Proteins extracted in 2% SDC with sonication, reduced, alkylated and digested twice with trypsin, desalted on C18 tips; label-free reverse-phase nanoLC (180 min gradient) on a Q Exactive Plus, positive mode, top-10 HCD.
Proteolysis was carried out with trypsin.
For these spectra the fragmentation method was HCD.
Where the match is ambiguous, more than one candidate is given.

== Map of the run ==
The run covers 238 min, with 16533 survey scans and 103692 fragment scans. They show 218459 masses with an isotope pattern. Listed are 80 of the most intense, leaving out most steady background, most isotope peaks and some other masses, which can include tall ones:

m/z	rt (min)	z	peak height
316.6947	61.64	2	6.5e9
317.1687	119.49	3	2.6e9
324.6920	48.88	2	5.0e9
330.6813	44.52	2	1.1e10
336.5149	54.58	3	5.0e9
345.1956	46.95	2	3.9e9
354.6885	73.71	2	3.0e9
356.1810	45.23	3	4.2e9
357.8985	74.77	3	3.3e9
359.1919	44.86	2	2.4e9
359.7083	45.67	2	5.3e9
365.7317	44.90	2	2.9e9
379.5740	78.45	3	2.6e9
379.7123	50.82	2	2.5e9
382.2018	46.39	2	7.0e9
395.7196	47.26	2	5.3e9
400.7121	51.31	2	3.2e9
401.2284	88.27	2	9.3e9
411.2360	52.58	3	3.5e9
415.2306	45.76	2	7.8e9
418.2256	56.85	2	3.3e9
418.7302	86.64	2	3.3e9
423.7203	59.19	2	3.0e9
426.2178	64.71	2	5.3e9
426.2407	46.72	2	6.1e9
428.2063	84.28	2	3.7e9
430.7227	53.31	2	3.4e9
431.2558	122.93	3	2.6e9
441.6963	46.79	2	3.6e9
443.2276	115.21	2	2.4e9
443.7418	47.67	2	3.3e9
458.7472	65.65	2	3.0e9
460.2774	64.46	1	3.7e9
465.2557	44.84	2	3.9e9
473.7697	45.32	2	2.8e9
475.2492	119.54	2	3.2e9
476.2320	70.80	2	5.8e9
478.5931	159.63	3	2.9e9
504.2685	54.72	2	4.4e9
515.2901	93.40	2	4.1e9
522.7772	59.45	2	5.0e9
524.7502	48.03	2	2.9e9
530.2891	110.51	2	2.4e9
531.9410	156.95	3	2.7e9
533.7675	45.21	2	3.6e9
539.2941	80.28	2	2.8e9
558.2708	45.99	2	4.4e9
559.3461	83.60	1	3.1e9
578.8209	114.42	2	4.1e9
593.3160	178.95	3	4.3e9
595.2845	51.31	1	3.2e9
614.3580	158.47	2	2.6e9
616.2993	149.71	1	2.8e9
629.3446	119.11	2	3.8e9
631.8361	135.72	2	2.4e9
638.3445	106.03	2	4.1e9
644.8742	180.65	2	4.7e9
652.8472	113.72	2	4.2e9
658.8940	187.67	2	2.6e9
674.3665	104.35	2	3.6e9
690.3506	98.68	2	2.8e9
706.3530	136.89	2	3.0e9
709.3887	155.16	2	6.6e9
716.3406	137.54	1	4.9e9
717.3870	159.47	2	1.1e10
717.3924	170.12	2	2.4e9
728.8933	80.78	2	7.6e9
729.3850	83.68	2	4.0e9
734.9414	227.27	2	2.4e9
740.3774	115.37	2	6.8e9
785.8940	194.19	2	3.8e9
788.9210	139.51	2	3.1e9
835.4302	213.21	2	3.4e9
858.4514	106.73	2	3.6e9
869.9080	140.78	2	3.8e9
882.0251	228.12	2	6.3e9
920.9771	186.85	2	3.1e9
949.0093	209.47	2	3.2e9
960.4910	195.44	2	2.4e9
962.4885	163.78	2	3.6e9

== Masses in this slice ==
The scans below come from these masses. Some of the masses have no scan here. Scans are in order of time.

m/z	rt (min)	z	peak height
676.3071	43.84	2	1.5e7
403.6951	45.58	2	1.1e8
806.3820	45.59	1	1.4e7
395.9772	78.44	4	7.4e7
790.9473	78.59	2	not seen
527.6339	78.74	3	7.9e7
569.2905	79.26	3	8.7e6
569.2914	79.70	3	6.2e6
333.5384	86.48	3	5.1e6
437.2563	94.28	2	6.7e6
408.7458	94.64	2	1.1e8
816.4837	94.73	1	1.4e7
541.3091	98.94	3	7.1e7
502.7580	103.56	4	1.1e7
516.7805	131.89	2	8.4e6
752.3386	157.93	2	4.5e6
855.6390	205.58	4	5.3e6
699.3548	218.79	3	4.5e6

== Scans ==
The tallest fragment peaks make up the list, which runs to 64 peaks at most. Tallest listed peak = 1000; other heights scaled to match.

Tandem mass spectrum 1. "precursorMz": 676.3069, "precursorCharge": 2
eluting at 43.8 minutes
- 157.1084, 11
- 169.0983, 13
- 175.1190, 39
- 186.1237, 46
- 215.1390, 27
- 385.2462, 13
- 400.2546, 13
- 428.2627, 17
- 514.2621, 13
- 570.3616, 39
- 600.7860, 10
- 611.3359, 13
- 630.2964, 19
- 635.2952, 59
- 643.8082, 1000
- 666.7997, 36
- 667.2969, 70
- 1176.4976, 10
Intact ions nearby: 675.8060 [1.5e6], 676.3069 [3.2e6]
Fragment ions: y1 = 175.1190, b4 = 514.2621, b11 = 1176.4976, y1-H2O = 157.1084, precursor-CH4SO++ = 643.8082, precursor-H2O++ = 666.7997, precursor-NH3++ = 667.2969
Call: RVEESM[Oxidation]GQGGER picked at isotope +1
P(correct): 60%

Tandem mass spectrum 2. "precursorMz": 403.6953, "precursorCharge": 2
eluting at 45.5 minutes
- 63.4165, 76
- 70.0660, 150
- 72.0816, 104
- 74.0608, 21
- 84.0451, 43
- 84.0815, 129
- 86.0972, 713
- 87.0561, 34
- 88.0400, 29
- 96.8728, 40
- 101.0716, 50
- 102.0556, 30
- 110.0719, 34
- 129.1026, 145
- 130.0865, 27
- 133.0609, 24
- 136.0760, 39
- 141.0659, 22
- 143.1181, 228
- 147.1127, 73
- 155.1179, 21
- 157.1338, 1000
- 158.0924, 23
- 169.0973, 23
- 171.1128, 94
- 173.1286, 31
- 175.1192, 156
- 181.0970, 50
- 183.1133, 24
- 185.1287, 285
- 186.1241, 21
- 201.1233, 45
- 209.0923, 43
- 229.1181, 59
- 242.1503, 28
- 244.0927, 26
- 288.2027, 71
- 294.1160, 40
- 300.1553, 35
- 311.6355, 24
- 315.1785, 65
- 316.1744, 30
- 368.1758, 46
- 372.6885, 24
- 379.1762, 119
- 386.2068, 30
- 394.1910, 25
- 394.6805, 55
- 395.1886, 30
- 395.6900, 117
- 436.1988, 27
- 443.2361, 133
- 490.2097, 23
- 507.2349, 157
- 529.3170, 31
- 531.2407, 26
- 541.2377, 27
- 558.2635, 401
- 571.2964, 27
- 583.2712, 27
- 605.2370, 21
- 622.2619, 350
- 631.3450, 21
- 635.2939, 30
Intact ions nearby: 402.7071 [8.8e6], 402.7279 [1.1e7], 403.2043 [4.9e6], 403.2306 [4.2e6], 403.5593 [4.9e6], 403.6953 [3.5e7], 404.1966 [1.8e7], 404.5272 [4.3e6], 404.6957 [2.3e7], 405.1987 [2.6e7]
Fragment ions: y1 = 175.1192, y3 = 379.1762, y4 = 507.2349, y5 = 622.2619, y5++ = 311.6355, y6++ = 368.1758, b2 = 185.1287, b3 = 300.1553, y1-NH3 = 158.0924, y3-CH4SO = 315.1785, y4-CH4SO = 443.2361, y4-NH3 = 490.2097, y5-CH4SO = 558.2635, y5-NH3 = 605.2370, a2 = 157.1338, internal-LD-CO = 201.1233, internal-LD = 229.1181, internal-DQ = 244.0927, imm. Q-NH3 = 84.0451, imm. L/I = 86.0972, imm. D = 88.0400, imm. Q = 101.0716
Call: ALDQGM[Oxidation]R
P(correct): 98%

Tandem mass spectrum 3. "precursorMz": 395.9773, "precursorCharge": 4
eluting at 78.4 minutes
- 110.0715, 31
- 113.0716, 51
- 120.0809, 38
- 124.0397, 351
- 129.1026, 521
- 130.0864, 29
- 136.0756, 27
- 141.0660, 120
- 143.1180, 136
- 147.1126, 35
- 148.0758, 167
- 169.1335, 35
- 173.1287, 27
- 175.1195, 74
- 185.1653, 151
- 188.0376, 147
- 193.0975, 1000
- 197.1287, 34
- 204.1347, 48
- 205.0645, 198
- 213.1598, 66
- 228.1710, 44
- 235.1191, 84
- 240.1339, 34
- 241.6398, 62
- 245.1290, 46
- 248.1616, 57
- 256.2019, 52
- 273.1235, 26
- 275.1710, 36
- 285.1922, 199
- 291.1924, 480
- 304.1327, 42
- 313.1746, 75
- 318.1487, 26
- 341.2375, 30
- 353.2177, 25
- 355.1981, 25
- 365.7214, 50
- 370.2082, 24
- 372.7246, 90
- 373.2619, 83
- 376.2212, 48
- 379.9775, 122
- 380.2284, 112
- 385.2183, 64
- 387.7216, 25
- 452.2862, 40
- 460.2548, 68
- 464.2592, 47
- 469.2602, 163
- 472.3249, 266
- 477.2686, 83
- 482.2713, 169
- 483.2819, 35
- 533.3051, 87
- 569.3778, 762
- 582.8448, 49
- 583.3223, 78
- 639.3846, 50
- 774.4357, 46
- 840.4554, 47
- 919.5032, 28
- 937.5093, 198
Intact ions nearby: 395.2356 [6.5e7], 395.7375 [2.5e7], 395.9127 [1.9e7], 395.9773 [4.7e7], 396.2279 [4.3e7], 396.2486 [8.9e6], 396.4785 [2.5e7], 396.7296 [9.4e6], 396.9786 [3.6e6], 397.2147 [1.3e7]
Fragment ions: y1 = 147.1126, y2 = 248.1616, y3 = 385.2183, y4 = 482.2713, y4++ = 241.6398, y5 = 583.3223, y8 = 840.4554, y9 = 937.5093, y9++ = 469.2602, y9+++ = 313.1746, y10++ = 533.3051, y11++ = 582.8448, y12++ = 639.3846, b2 = 205.0645, b3 = 304.1327, y1-H2O = 129.1026, y1-NH3 = 130.0864, y4-H2O = 464.2592, y9-H2O = 919.5032, y9-H2O++ = 460.2548, b2-CH4SO = 141.0660, b3-CH4SO = 240.1339, b4-CH4SO = 353.2177, b5-CH4SO = 452.2862, precursor-CH4SO++++ = 379.9775, internal-PGSI = 355.1981, internal-KPGS = 370.2082, imm. H = 110.0715, precursor-CH4SO++++ isotope = 380.2284
Call: GM[Oxidation]VLVKPGSITPHTK
P(correct): 99%

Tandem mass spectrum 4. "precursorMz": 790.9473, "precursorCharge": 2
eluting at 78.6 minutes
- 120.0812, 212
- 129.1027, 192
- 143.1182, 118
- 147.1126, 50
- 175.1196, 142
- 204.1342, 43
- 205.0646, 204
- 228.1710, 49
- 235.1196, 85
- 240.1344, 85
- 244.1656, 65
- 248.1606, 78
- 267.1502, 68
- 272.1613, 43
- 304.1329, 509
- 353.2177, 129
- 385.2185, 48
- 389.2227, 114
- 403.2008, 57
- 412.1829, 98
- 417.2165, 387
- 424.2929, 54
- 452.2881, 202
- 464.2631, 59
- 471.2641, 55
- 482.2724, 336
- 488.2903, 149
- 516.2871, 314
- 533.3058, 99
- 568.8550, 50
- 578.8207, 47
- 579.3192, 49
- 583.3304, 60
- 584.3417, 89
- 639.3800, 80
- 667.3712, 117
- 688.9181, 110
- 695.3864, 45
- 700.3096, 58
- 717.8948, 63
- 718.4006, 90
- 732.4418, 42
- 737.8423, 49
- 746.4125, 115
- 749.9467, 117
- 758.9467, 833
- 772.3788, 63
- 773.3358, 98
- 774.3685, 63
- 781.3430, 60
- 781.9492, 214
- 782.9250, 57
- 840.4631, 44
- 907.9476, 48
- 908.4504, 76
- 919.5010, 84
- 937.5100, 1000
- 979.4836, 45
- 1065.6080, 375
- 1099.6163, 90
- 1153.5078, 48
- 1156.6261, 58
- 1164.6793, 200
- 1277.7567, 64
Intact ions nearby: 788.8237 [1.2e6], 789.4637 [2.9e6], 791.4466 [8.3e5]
The same neutral mass as scan 3, at another charge and at about the same time. The peaks in common include scan 3's y1, y2, y3, y4, y8, y9, y10++ and y12++.
Fragment ions: y1 = 147.1126, y2 = 248.1606, y3 = 385.2185, y4 = 482.2724, y8 = 840.4631, y9 = 937.5100, y10 = 1065.6080, y10++ = 533.3058, y11 = 1164.6793, y12 = 1277.7567, y12++ = 639.3800, y13++ = 688.9181, b2 = 205.0646, b3 = 304.1329, b4 = 417.2165, b5 = 516.2871, b11 = 1099.6163, b13++ = 667.3712, b14++ = 717.8948, y1-H2O = 129.1027, y4-H2O = 464.2631, y9-H2O = 919.5010, b3-CH4SO = 240.1344, b4-CH4SO = 353.2177, b5-CH4SO = 452.2881, a4 = 389.2227, a5 = 488.2903, precursor-CH4SO++ = 758.9467, precursor-H2O++ = 781.9492, internal-VK = 228.1710, internal-PH = 235.1196, b14++ isotope = 718.4006
Call: GM[Oxidation]VLVKPGSITPHTK
P(correct): 99%

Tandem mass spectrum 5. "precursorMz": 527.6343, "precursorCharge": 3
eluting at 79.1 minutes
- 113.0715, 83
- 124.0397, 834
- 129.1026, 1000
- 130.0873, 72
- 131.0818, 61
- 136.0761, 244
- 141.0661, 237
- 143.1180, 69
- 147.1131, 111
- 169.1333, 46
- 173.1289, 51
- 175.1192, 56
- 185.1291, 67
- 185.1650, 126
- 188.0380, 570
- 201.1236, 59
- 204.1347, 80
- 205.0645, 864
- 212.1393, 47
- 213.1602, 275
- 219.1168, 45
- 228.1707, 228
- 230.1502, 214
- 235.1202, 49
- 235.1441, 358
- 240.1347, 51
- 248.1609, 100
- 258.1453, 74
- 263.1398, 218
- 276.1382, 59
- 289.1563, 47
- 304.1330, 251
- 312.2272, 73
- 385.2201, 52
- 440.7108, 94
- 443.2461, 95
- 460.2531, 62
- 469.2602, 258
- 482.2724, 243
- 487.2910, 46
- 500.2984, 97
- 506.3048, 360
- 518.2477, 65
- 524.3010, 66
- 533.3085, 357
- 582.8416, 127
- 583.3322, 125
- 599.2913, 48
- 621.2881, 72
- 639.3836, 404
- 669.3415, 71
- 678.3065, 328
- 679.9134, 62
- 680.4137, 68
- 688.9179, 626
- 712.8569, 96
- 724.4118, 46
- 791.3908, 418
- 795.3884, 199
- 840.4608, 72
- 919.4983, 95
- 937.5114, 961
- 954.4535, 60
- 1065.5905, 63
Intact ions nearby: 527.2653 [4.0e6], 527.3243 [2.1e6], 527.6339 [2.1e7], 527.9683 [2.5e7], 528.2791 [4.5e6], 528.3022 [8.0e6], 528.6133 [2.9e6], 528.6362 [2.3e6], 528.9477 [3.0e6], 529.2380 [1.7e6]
The same neutral mass as scan 3, at another charge. Shared peaks include that scan's y3, y4, y8, y9, y9++, y10++, y11++ and y12++.
Fragment ions: y1 = 147.1131, y2 = 248.1609, y3 = 385.2201, y4 = 482.2724, y8 = 840.4608, y9 = 937.5114, y9++ = 469.2602, y10++ = 533.3085, y11++ = 582.8416, y12++ = 639.3836, y13++ = 688.9179, b2 = 205.0645, b3 = 304.1330, b9++ = 443.2461, y1-H2O = 129.1026, y1-NH3 = 130.0873, y2-H2O = 230.1502, y9-H2O = 919.4983, y9-H2O++ = 460.2531, y10-H2O++ = 524.3010, y13-H2O++ = 679.9134, b2-CH4SO = 141.0661, b3-CH4SO = 240.1347, b7-NH3 = 724.4118, a3 = 276.1382, internal-SI-CO = 173.1289, internal-VL-CO = 185.1650, internal-SI = 201.1236, internal-VL = 213.1602, internal-VK = 228.1707, internal-PH = 235.1202, internal-GSI = 258.1453, internal-VLV = 312.2272, y13-H2O++ isotope = 680.4137
Call: GM[Oxidation]VLVKPGSITPHTK
P(correct): 99%
Probably co-isolated: VYLGDETTR, 2+, precursor 527.26. Ions: y1 = 175.1192, b2 = 263.1398, y5 = 621.2881, y6 = 678.3065, y7 = 791.3908, y8 = 954.4535

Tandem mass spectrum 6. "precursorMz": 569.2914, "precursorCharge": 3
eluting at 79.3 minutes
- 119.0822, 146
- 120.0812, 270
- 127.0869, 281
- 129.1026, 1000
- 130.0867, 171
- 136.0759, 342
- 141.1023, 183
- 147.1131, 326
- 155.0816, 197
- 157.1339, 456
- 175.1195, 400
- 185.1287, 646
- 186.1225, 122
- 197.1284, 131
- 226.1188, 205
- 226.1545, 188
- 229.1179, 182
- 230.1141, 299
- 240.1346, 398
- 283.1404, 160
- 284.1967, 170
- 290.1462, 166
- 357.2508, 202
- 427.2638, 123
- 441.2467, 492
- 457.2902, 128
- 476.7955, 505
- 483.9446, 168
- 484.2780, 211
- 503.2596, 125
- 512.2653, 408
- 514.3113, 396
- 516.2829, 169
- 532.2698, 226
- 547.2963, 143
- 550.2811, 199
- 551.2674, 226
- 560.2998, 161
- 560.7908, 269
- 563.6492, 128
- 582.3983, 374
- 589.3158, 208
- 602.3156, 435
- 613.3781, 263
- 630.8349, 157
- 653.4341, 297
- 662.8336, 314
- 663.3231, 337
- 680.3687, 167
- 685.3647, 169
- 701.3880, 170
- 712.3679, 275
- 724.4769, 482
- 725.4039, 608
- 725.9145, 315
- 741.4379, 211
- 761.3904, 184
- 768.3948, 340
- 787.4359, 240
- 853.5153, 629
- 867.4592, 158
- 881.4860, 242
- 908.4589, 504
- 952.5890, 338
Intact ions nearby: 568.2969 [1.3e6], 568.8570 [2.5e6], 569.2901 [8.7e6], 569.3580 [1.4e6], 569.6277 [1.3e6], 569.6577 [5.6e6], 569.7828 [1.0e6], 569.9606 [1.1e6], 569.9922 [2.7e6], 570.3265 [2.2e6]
Fragment ions: y1 = 147.1131, y6 = 602.3156, y8 = 787.4359, y12++ = 589.3158, y13++ = 662.8336, y14++ = 712.3679, y16+++ = 550.2811, b2 = 155.0816, b3 = 283.1404, y1-H2O = 129.1026, y1-NH3 = 130.0867, y13-CH4SO++ = 630.8349, y14-CH4SO++ = 680.3687, a2 = 127.0869, imm. Y = 136.0759
Call: GPQVM[Oxidation]GGYLGKPEASAK
P(correct): 90%
Probably co-isolated: ALVEAAPKPIK, 2+, precursor 568.86. Ions: b2 = 185.1287, b3 = 284.1967, y3 = 357.2508, b5 = 484.2780, y5 = 582.3983, y6 = 653.4341, y7 = 724.4769, y8 = 853.5153, y9 = 952.5890

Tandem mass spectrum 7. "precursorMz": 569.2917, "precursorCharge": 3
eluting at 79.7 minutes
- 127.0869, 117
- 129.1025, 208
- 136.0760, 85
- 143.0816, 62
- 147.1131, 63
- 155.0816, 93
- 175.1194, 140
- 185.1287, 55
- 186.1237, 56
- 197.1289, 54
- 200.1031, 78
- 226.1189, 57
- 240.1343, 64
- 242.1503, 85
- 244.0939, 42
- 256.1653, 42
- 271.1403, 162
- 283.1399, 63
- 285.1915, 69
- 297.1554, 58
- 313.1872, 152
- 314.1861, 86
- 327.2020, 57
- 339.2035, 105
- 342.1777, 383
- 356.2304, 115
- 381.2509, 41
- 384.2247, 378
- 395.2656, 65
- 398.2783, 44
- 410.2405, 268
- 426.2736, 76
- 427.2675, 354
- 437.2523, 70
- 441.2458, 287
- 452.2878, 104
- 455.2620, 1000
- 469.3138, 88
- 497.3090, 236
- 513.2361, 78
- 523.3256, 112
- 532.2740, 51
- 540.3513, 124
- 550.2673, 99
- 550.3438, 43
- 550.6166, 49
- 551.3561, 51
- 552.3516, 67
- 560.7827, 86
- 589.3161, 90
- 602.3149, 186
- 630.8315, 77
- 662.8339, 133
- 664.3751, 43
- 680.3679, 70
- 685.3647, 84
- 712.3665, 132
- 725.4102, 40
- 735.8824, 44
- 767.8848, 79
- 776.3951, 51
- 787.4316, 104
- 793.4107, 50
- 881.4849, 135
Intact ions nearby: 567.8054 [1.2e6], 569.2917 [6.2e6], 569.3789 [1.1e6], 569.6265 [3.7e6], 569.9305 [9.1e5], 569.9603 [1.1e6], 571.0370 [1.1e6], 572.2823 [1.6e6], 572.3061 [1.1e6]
The same precursor as scan 6 and at about the same time. Recurring here: that scan's b2, b3, y1, y6, y8, y12++, y13++ and y14++.
Fragment ions: y1 = 147.1131, y6 = 602.3149, y8 = 787.4316, y12++ = 589.3161, y13++ = 662.8339, y14++ = 712.3665, y15++ = 776.3951, b2 = 155.0816, b3 = 283.1399, y1-H2O = 129.1025, y13-CH4SO++ = 630.8315, y14-CH4SO++ = 680.3679, y15-NH3++ = 767.8848, a2 = 127.0869, imm. Y = 136.0760
Call: GPQVM[Oxidation]GGYLGKPEASAK
P(correct): 90%

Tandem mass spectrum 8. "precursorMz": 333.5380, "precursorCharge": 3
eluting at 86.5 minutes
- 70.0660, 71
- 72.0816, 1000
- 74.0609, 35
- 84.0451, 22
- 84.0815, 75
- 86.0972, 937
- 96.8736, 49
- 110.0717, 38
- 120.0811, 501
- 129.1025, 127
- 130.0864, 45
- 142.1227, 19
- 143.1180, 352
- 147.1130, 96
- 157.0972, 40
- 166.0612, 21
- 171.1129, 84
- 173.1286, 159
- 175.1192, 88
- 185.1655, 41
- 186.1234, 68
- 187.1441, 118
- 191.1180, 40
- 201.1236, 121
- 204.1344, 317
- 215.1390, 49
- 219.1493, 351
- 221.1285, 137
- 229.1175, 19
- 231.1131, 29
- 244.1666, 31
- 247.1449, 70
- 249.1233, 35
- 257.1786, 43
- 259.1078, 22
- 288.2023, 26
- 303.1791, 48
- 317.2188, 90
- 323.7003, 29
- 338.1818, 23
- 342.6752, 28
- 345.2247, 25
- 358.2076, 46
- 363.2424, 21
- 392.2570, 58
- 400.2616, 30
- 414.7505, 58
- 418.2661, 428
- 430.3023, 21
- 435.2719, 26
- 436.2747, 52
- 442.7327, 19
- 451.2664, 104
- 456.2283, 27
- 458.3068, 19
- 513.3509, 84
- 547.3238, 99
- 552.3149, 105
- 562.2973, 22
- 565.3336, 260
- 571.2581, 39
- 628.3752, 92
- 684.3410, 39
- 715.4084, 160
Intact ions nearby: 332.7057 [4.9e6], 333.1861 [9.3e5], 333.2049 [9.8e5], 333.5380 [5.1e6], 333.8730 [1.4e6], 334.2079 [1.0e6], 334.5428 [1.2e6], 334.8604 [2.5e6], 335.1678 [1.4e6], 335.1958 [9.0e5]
Fragment ions: y1 = 147.1130, y1++ = 74.0609, y2 = 244.1666, y3 = 400.2616, y4 = 513.3509, y4++ = 257.1786, y5 = 628.3752, y6 = 715.4084, y6++ = 358.2076, y7++ = 414.7505, b2 = 171.1129, y1-H2O = 129.1025, y1-NH3 = 130.0864, a2 = 143.1180, internal-LS-CO = 173.1286, internal-LS = 201.1236, internal-DL = 229.1175, imm. P = 70.0660, imm. V = 72.0816, imm. K-NH3 = 84.0815, imm. L/I = 86.0972
Call: AVLSDLRPK
P(correct): 99%

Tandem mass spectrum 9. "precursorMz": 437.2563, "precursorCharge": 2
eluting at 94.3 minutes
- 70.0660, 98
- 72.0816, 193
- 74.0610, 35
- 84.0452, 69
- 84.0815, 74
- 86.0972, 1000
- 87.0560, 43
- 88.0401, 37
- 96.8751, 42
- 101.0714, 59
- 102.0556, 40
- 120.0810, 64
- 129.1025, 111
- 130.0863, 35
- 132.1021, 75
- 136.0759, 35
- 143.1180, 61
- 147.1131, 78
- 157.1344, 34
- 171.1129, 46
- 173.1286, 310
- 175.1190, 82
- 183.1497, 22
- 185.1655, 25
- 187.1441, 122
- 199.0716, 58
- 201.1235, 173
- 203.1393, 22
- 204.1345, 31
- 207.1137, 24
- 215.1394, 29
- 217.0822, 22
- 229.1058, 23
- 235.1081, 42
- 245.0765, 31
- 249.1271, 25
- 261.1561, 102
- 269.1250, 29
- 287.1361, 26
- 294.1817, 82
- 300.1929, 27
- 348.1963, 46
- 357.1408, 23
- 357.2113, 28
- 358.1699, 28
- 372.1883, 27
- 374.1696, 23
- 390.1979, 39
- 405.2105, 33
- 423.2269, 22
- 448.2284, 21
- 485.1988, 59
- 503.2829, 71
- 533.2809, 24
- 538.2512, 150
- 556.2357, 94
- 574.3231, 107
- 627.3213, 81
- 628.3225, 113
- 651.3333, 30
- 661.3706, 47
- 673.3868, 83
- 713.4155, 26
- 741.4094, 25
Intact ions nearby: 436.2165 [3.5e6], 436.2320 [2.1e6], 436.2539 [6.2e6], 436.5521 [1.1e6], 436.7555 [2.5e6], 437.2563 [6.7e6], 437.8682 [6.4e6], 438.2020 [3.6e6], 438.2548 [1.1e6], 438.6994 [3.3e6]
Fragment ions: y1 = 147.1131, y2 = 204.1345, y3 = 390.1979, y4 = 503.2829, y5 = 574.3231, y6 = 673.3868, b2 = 201.1235, b3 = 300.1929, y1-H2O = 129.1025, y1-NH3 = 130.0863, y3-H2O = 372.1883, a2 = 173.1286, internal-VA-CO = 143.1180, internal-VA = 171.1129, imm. V = 72.0816, imm. K-NH3 = 84.0815, imm. L/I = 86.0972
Call: SLVALE[Carbamidomethyl]GK
P(correct): 70%

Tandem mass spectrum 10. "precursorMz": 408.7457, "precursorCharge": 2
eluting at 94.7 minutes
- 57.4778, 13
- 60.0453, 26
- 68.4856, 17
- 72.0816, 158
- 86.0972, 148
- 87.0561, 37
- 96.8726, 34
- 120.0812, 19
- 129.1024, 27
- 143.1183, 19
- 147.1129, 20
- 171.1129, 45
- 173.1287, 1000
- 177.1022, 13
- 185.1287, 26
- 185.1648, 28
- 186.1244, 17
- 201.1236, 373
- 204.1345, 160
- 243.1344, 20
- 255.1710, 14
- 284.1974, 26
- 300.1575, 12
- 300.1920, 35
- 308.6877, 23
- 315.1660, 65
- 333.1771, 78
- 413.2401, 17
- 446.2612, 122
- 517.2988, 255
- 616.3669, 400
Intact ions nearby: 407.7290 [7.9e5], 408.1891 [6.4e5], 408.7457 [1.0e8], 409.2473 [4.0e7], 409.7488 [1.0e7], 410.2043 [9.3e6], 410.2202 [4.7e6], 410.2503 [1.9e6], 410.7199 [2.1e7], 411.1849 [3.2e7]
Fragment ions: y1 = 147.1129, y2 = 204.1345, y3 = 333.1771, y4 = 446.2612, y5 = 517.2988, y6 = 616.3669, y6++ = 308.6877, b2 = 201.1236, b3 = 300.1920, y1-H2O = 129.1024, y2-H2O = 186.1244, y3-H2O = 315.1660, a1 = 60.0453, a2 = 173.1287, internal-VA-CO = 143.1183, internal-VA = 171.1129, internal-AL = 185.1287, internal-LE = 243.1344, internal-LVA = 284.1974, internal-LEG = 300.1575, internal-VALE = 413.2401, imm. V = 72.0816, imm. L/I = 86.0972
Call: SLVALEGK
P(correct): 99%

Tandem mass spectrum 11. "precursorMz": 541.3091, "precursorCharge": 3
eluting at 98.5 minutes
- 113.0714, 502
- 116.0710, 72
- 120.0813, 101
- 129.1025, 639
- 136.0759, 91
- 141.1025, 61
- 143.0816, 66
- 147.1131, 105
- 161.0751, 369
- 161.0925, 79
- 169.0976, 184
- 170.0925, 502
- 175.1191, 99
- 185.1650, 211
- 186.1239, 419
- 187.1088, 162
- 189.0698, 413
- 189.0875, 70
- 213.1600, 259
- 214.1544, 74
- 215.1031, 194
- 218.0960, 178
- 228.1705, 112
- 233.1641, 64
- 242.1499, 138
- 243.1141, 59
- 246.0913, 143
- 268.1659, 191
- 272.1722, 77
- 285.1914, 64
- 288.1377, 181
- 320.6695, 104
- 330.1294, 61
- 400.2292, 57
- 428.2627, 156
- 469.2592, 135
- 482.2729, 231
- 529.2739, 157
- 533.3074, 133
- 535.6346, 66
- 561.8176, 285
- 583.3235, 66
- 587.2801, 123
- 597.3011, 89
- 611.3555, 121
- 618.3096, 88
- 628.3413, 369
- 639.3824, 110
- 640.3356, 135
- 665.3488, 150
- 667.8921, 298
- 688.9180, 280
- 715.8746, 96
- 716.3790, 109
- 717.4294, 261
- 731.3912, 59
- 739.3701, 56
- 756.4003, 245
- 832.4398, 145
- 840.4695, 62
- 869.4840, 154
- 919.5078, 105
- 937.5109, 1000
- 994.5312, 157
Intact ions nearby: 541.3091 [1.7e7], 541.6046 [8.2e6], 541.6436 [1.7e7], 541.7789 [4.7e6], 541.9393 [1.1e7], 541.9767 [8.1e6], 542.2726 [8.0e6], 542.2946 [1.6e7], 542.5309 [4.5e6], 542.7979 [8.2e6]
Relative to scan 5, the neutral mass is about 41.02 Da heavier. The peaks in common include that scan's y1, y4, y9 and y9++.
Fragment ions: y1 = 147.1131, y4 = 482.2729, y5 = 583.3235, y9 = 937.5109, y9++ = 469.2592, y10++ = 561.8176, y11++ = 611.3555, y12++ = 667.8921, y13++ = 717.4294, b2 = 189.0698, b3 = 288.1377, y1-H2O = 129.1025, y2-NH3++ = 116.0710, y9-H2O = 919.5078, a2 = 161.0751, precursor-NH3+++ = 535.6346
Call: GMVLVK[Carbamidomethyl]PGSITPHTK
P(correct): 75%

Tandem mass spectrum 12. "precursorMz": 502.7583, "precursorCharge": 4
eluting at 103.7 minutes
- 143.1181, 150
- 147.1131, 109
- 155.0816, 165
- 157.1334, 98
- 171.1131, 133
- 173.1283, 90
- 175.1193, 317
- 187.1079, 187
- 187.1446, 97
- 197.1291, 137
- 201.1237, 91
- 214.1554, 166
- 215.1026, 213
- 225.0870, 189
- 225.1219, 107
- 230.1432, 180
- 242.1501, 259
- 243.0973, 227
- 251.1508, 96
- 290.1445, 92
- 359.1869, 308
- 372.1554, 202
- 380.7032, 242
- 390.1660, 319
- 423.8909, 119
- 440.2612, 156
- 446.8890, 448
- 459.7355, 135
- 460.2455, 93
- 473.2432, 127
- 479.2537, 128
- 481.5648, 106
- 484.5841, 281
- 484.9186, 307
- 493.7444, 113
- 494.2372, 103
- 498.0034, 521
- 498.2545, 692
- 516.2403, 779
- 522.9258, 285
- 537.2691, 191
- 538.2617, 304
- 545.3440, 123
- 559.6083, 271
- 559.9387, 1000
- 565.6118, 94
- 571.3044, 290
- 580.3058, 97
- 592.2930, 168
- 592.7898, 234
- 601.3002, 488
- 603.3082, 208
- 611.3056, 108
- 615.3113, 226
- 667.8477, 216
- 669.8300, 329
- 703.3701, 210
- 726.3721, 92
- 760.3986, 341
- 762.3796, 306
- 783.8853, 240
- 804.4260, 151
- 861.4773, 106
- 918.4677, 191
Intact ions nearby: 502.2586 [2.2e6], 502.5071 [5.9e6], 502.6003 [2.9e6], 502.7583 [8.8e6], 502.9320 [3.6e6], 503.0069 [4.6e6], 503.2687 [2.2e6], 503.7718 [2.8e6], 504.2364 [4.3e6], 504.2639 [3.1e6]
Fragment ions: y1 = 175.1193, y3++ = 230.1432, y5++ = 359.1869, y7++ = 473.2432, y8++ = 537.2691, y9++ = 601.3002, y10++ = 669.8300, y10+++ = 446.8890, y11++ = 726.3721, y11+++ = 484.5841, y12++ = 783.8853, y12+++ = 522.9258, y13+++ = 565.6118, y14+++ = 603.3082, y9-H2O++ = 592.2930, y9-NH3++ = 592.7898, b5-H2O = 538.2617, precursor-H2O++++ = 498.0034, precursor-NH3++++ = 498.2545, internal-QDLH = 494.2372, y11+++ isotope = 484.9186
Call: QALQDLHQQLDEEQRR picked at isotope +1
P(correct): 99%

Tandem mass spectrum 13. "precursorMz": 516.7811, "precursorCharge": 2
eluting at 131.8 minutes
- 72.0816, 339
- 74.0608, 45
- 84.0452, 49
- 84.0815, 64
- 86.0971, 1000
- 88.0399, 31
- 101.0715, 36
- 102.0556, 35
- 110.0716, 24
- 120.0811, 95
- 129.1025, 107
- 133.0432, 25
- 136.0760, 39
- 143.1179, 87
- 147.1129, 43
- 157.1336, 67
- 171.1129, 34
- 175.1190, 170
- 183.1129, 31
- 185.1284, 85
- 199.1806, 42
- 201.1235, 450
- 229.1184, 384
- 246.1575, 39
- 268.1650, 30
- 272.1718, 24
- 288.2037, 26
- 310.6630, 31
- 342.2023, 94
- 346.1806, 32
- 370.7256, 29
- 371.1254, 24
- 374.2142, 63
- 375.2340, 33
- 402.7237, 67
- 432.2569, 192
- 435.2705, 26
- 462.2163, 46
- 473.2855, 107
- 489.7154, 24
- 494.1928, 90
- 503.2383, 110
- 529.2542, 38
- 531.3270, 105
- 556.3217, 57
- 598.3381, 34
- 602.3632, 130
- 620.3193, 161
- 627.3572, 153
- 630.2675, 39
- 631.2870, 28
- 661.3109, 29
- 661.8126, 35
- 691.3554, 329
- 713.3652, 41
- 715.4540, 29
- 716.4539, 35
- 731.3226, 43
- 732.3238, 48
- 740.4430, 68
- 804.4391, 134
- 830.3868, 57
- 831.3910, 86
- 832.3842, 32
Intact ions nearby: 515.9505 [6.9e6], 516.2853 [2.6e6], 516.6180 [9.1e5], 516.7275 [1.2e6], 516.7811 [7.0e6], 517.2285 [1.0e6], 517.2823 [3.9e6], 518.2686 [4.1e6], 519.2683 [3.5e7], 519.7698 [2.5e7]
Fragment ions: y1 = 175.1190, y2 = 246.1575, y3 = 374.2142, y4 = 473.2855, y5 = 620.3193, y5++ = 310.6630, y6 = 691.3554, y6++ = 346.1806, y7 = 804.4391, y7++ = 402.7237, b2 = 229.1184, b3 = 342.2023, y5-CH4SO = 556.3217, y6-CH4SO = 627.3572, y7-CH4SO = 740.4430, y7-CH4SO++ = 370.7256, a1 = 88.0399, a2 = 201.1235, internal-LA-CO = 157.1336, internal-LA = 185.1284, imm. V = 72.0816, imm. Q-NH3 = 84.0452, imm. L/I = 86.0971, imm. Q = 101.0715
Call: DLLAM[Oxidation]VQAR
P(correct): 99%
Probably co-isolated: SLKGDDDVLAVGLSR, 3+, precursor 515.62. Ions: y3 = 375.2340, y4 = 432.2569, y5 = 531.3270, y6 = 602.3632, b7 = 731.3226, b8 = 830.3868

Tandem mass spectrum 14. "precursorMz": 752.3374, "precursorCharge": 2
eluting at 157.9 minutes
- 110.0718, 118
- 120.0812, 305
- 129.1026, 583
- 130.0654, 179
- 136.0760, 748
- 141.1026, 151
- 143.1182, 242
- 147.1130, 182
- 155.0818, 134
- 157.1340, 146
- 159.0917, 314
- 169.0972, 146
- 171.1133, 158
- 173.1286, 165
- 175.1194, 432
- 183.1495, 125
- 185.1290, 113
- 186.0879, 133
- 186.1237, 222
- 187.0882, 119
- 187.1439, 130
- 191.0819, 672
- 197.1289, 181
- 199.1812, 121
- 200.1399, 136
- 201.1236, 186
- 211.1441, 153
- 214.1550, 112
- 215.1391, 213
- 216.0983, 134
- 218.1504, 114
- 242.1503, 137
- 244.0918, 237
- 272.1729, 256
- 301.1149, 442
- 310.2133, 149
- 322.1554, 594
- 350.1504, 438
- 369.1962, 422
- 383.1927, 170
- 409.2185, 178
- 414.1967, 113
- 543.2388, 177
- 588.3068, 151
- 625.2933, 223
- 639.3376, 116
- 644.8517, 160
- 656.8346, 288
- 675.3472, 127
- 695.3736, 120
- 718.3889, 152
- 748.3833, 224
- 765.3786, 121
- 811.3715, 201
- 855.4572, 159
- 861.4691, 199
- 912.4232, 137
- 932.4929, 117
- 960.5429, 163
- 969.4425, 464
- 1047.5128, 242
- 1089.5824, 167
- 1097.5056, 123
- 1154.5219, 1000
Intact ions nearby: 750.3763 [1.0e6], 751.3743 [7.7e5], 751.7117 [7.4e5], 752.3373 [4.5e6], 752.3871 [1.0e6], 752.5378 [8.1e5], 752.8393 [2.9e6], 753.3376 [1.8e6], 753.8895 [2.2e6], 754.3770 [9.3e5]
Fragment ions: y1 = 175.1194, y3 = 409.2185, y5 = 625.2933, y6 = 811.3715, y7 = 912.4232, y8 = 969.4425, y9 = 1097.5056, y10 = 1154.5219, b2 = 350.1504, a2 = 322.1554, imm. Y = 136.0760, imm. W = 159.0917
Call: YWGQGTWTDYAR
P(correct): 99%

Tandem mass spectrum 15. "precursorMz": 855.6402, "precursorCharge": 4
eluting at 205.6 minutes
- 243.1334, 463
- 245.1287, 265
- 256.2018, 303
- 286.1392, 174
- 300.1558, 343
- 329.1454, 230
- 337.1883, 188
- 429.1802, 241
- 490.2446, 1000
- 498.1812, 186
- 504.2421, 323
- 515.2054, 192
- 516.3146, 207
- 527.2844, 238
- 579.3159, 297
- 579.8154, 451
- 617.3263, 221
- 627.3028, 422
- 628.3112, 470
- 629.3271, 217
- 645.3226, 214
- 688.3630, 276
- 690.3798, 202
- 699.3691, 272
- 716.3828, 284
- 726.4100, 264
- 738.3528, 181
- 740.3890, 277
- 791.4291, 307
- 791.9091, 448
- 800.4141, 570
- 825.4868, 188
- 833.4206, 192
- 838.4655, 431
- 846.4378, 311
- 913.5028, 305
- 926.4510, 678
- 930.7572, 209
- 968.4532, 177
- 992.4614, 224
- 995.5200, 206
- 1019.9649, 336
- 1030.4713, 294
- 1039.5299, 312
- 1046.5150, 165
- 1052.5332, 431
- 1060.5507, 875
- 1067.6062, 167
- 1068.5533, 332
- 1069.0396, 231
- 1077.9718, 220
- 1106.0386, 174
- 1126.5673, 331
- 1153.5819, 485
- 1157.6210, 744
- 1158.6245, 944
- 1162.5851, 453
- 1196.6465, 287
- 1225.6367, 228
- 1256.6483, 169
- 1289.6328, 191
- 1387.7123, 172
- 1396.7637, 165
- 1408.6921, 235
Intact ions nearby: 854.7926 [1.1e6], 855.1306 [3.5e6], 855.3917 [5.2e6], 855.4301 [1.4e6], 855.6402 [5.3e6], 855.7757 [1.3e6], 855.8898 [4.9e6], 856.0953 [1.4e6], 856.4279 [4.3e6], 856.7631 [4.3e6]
Fragment ions: y4 = 490.2446, y5 = 627.3028, y6 = 740.3890, y8 = 926.4510, y9 = 1039.5299, y10 = 1126.5673, y11 = 1289.6328, y11++ = 645.3226, y13++ = 738.3528, y18++ = 1019.9649, y24+++ = 930.7572, y25+++ = 968.4532, y27+++ = 1030.4713, b3 = 329.1454, b5 = 515.2054, b5-NH3 = 498.1812, internal-VDA = 286.1392, internal-DAL = 300.1558, y5 isotope = 628.3112
Call: DNVDALVDYMKDPTSYDGEYSIADLHPSMR picked at isotope +2
P(correct): 90%

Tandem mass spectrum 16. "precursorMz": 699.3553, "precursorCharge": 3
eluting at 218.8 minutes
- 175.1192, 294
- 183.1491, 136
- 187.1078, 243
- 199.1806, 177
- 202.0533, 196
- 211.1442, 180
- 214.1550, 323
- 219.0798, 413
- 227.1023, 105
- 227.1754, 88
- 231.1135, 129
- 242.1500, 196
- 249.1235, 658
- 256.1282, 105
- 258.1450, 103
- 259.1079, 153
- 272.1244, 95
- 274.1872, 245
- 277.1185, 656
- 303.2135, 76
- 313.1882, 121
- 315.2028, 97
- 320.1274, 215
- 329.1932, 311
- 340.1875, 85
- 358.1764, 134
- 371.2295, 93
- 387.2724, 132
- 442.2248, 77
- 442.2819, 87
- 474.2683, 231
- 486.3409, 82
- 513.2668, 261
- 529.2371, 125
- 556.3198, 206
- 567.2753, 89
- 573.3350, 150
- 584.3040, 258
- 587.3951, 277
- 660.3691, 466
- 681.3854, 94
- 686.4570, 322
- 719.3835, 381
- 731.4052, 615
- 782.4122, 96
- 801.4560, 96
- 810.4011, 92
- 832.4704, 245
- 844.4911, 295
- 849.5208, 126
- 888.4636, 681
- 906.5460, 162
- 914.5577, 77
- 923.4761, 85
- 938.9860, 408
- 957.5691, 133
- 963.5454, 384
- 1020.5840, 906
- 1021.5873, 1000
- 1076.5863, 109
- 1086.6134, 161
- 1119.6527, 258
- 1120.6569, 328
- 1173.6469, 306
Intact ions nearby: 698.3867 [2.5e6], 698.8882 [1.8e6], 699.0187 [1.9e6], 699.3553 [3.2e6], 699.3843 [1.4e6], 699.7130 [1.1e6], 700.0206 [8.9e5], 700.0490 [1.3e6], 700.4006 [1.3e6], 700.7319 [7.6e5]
Fragment ions: -
Call: unassigned

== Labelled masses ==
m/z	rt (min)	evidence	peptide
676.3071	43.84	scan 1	RVEESM[Oxidation]GQGGER picked at isotope +1 (uncertain)
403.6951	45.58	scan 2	ALDQGM[Oxidation]R
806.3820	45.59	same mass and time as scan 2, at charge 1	ALDQGM[Oxidation]R
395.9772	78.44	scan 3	GM[Oxidation]VLVKPGSITPHTK
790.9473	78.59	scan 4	GM[Oxidation]VLVKPGSITPHTK
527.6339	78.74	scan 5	GM[Oxidation]VLVKPGSITPHTK
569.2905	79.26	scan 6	GPQVM[Oxidation]GGYLGKPEASAK
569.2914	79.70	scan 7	GPQVM[Oxidation]GGYLGKPEASAK
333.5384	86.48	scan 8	AVLSDLRPK
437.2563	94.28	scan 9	SLVALE[Carbamidomethyl]GK (uncertain)
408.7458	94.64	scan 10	SLVALEGK
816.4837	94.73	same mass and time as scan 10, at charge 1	SLVALEGK
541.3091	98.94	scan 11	GMVLVK[Carbamidomethyl]PGSITPHTK (uncertain)
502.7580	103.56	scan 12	QALQDLHQQLDEEQRR picked at isotope +1
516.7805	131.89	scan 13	DLLAM[Oxidation]VQAR
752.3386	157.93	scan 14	YWGQGTWTDYAR
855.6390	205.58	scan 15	DNVDALVDYMKDPTSYDGEYSIADLHPSMR picked at isotope +2
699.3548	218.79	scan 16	unknown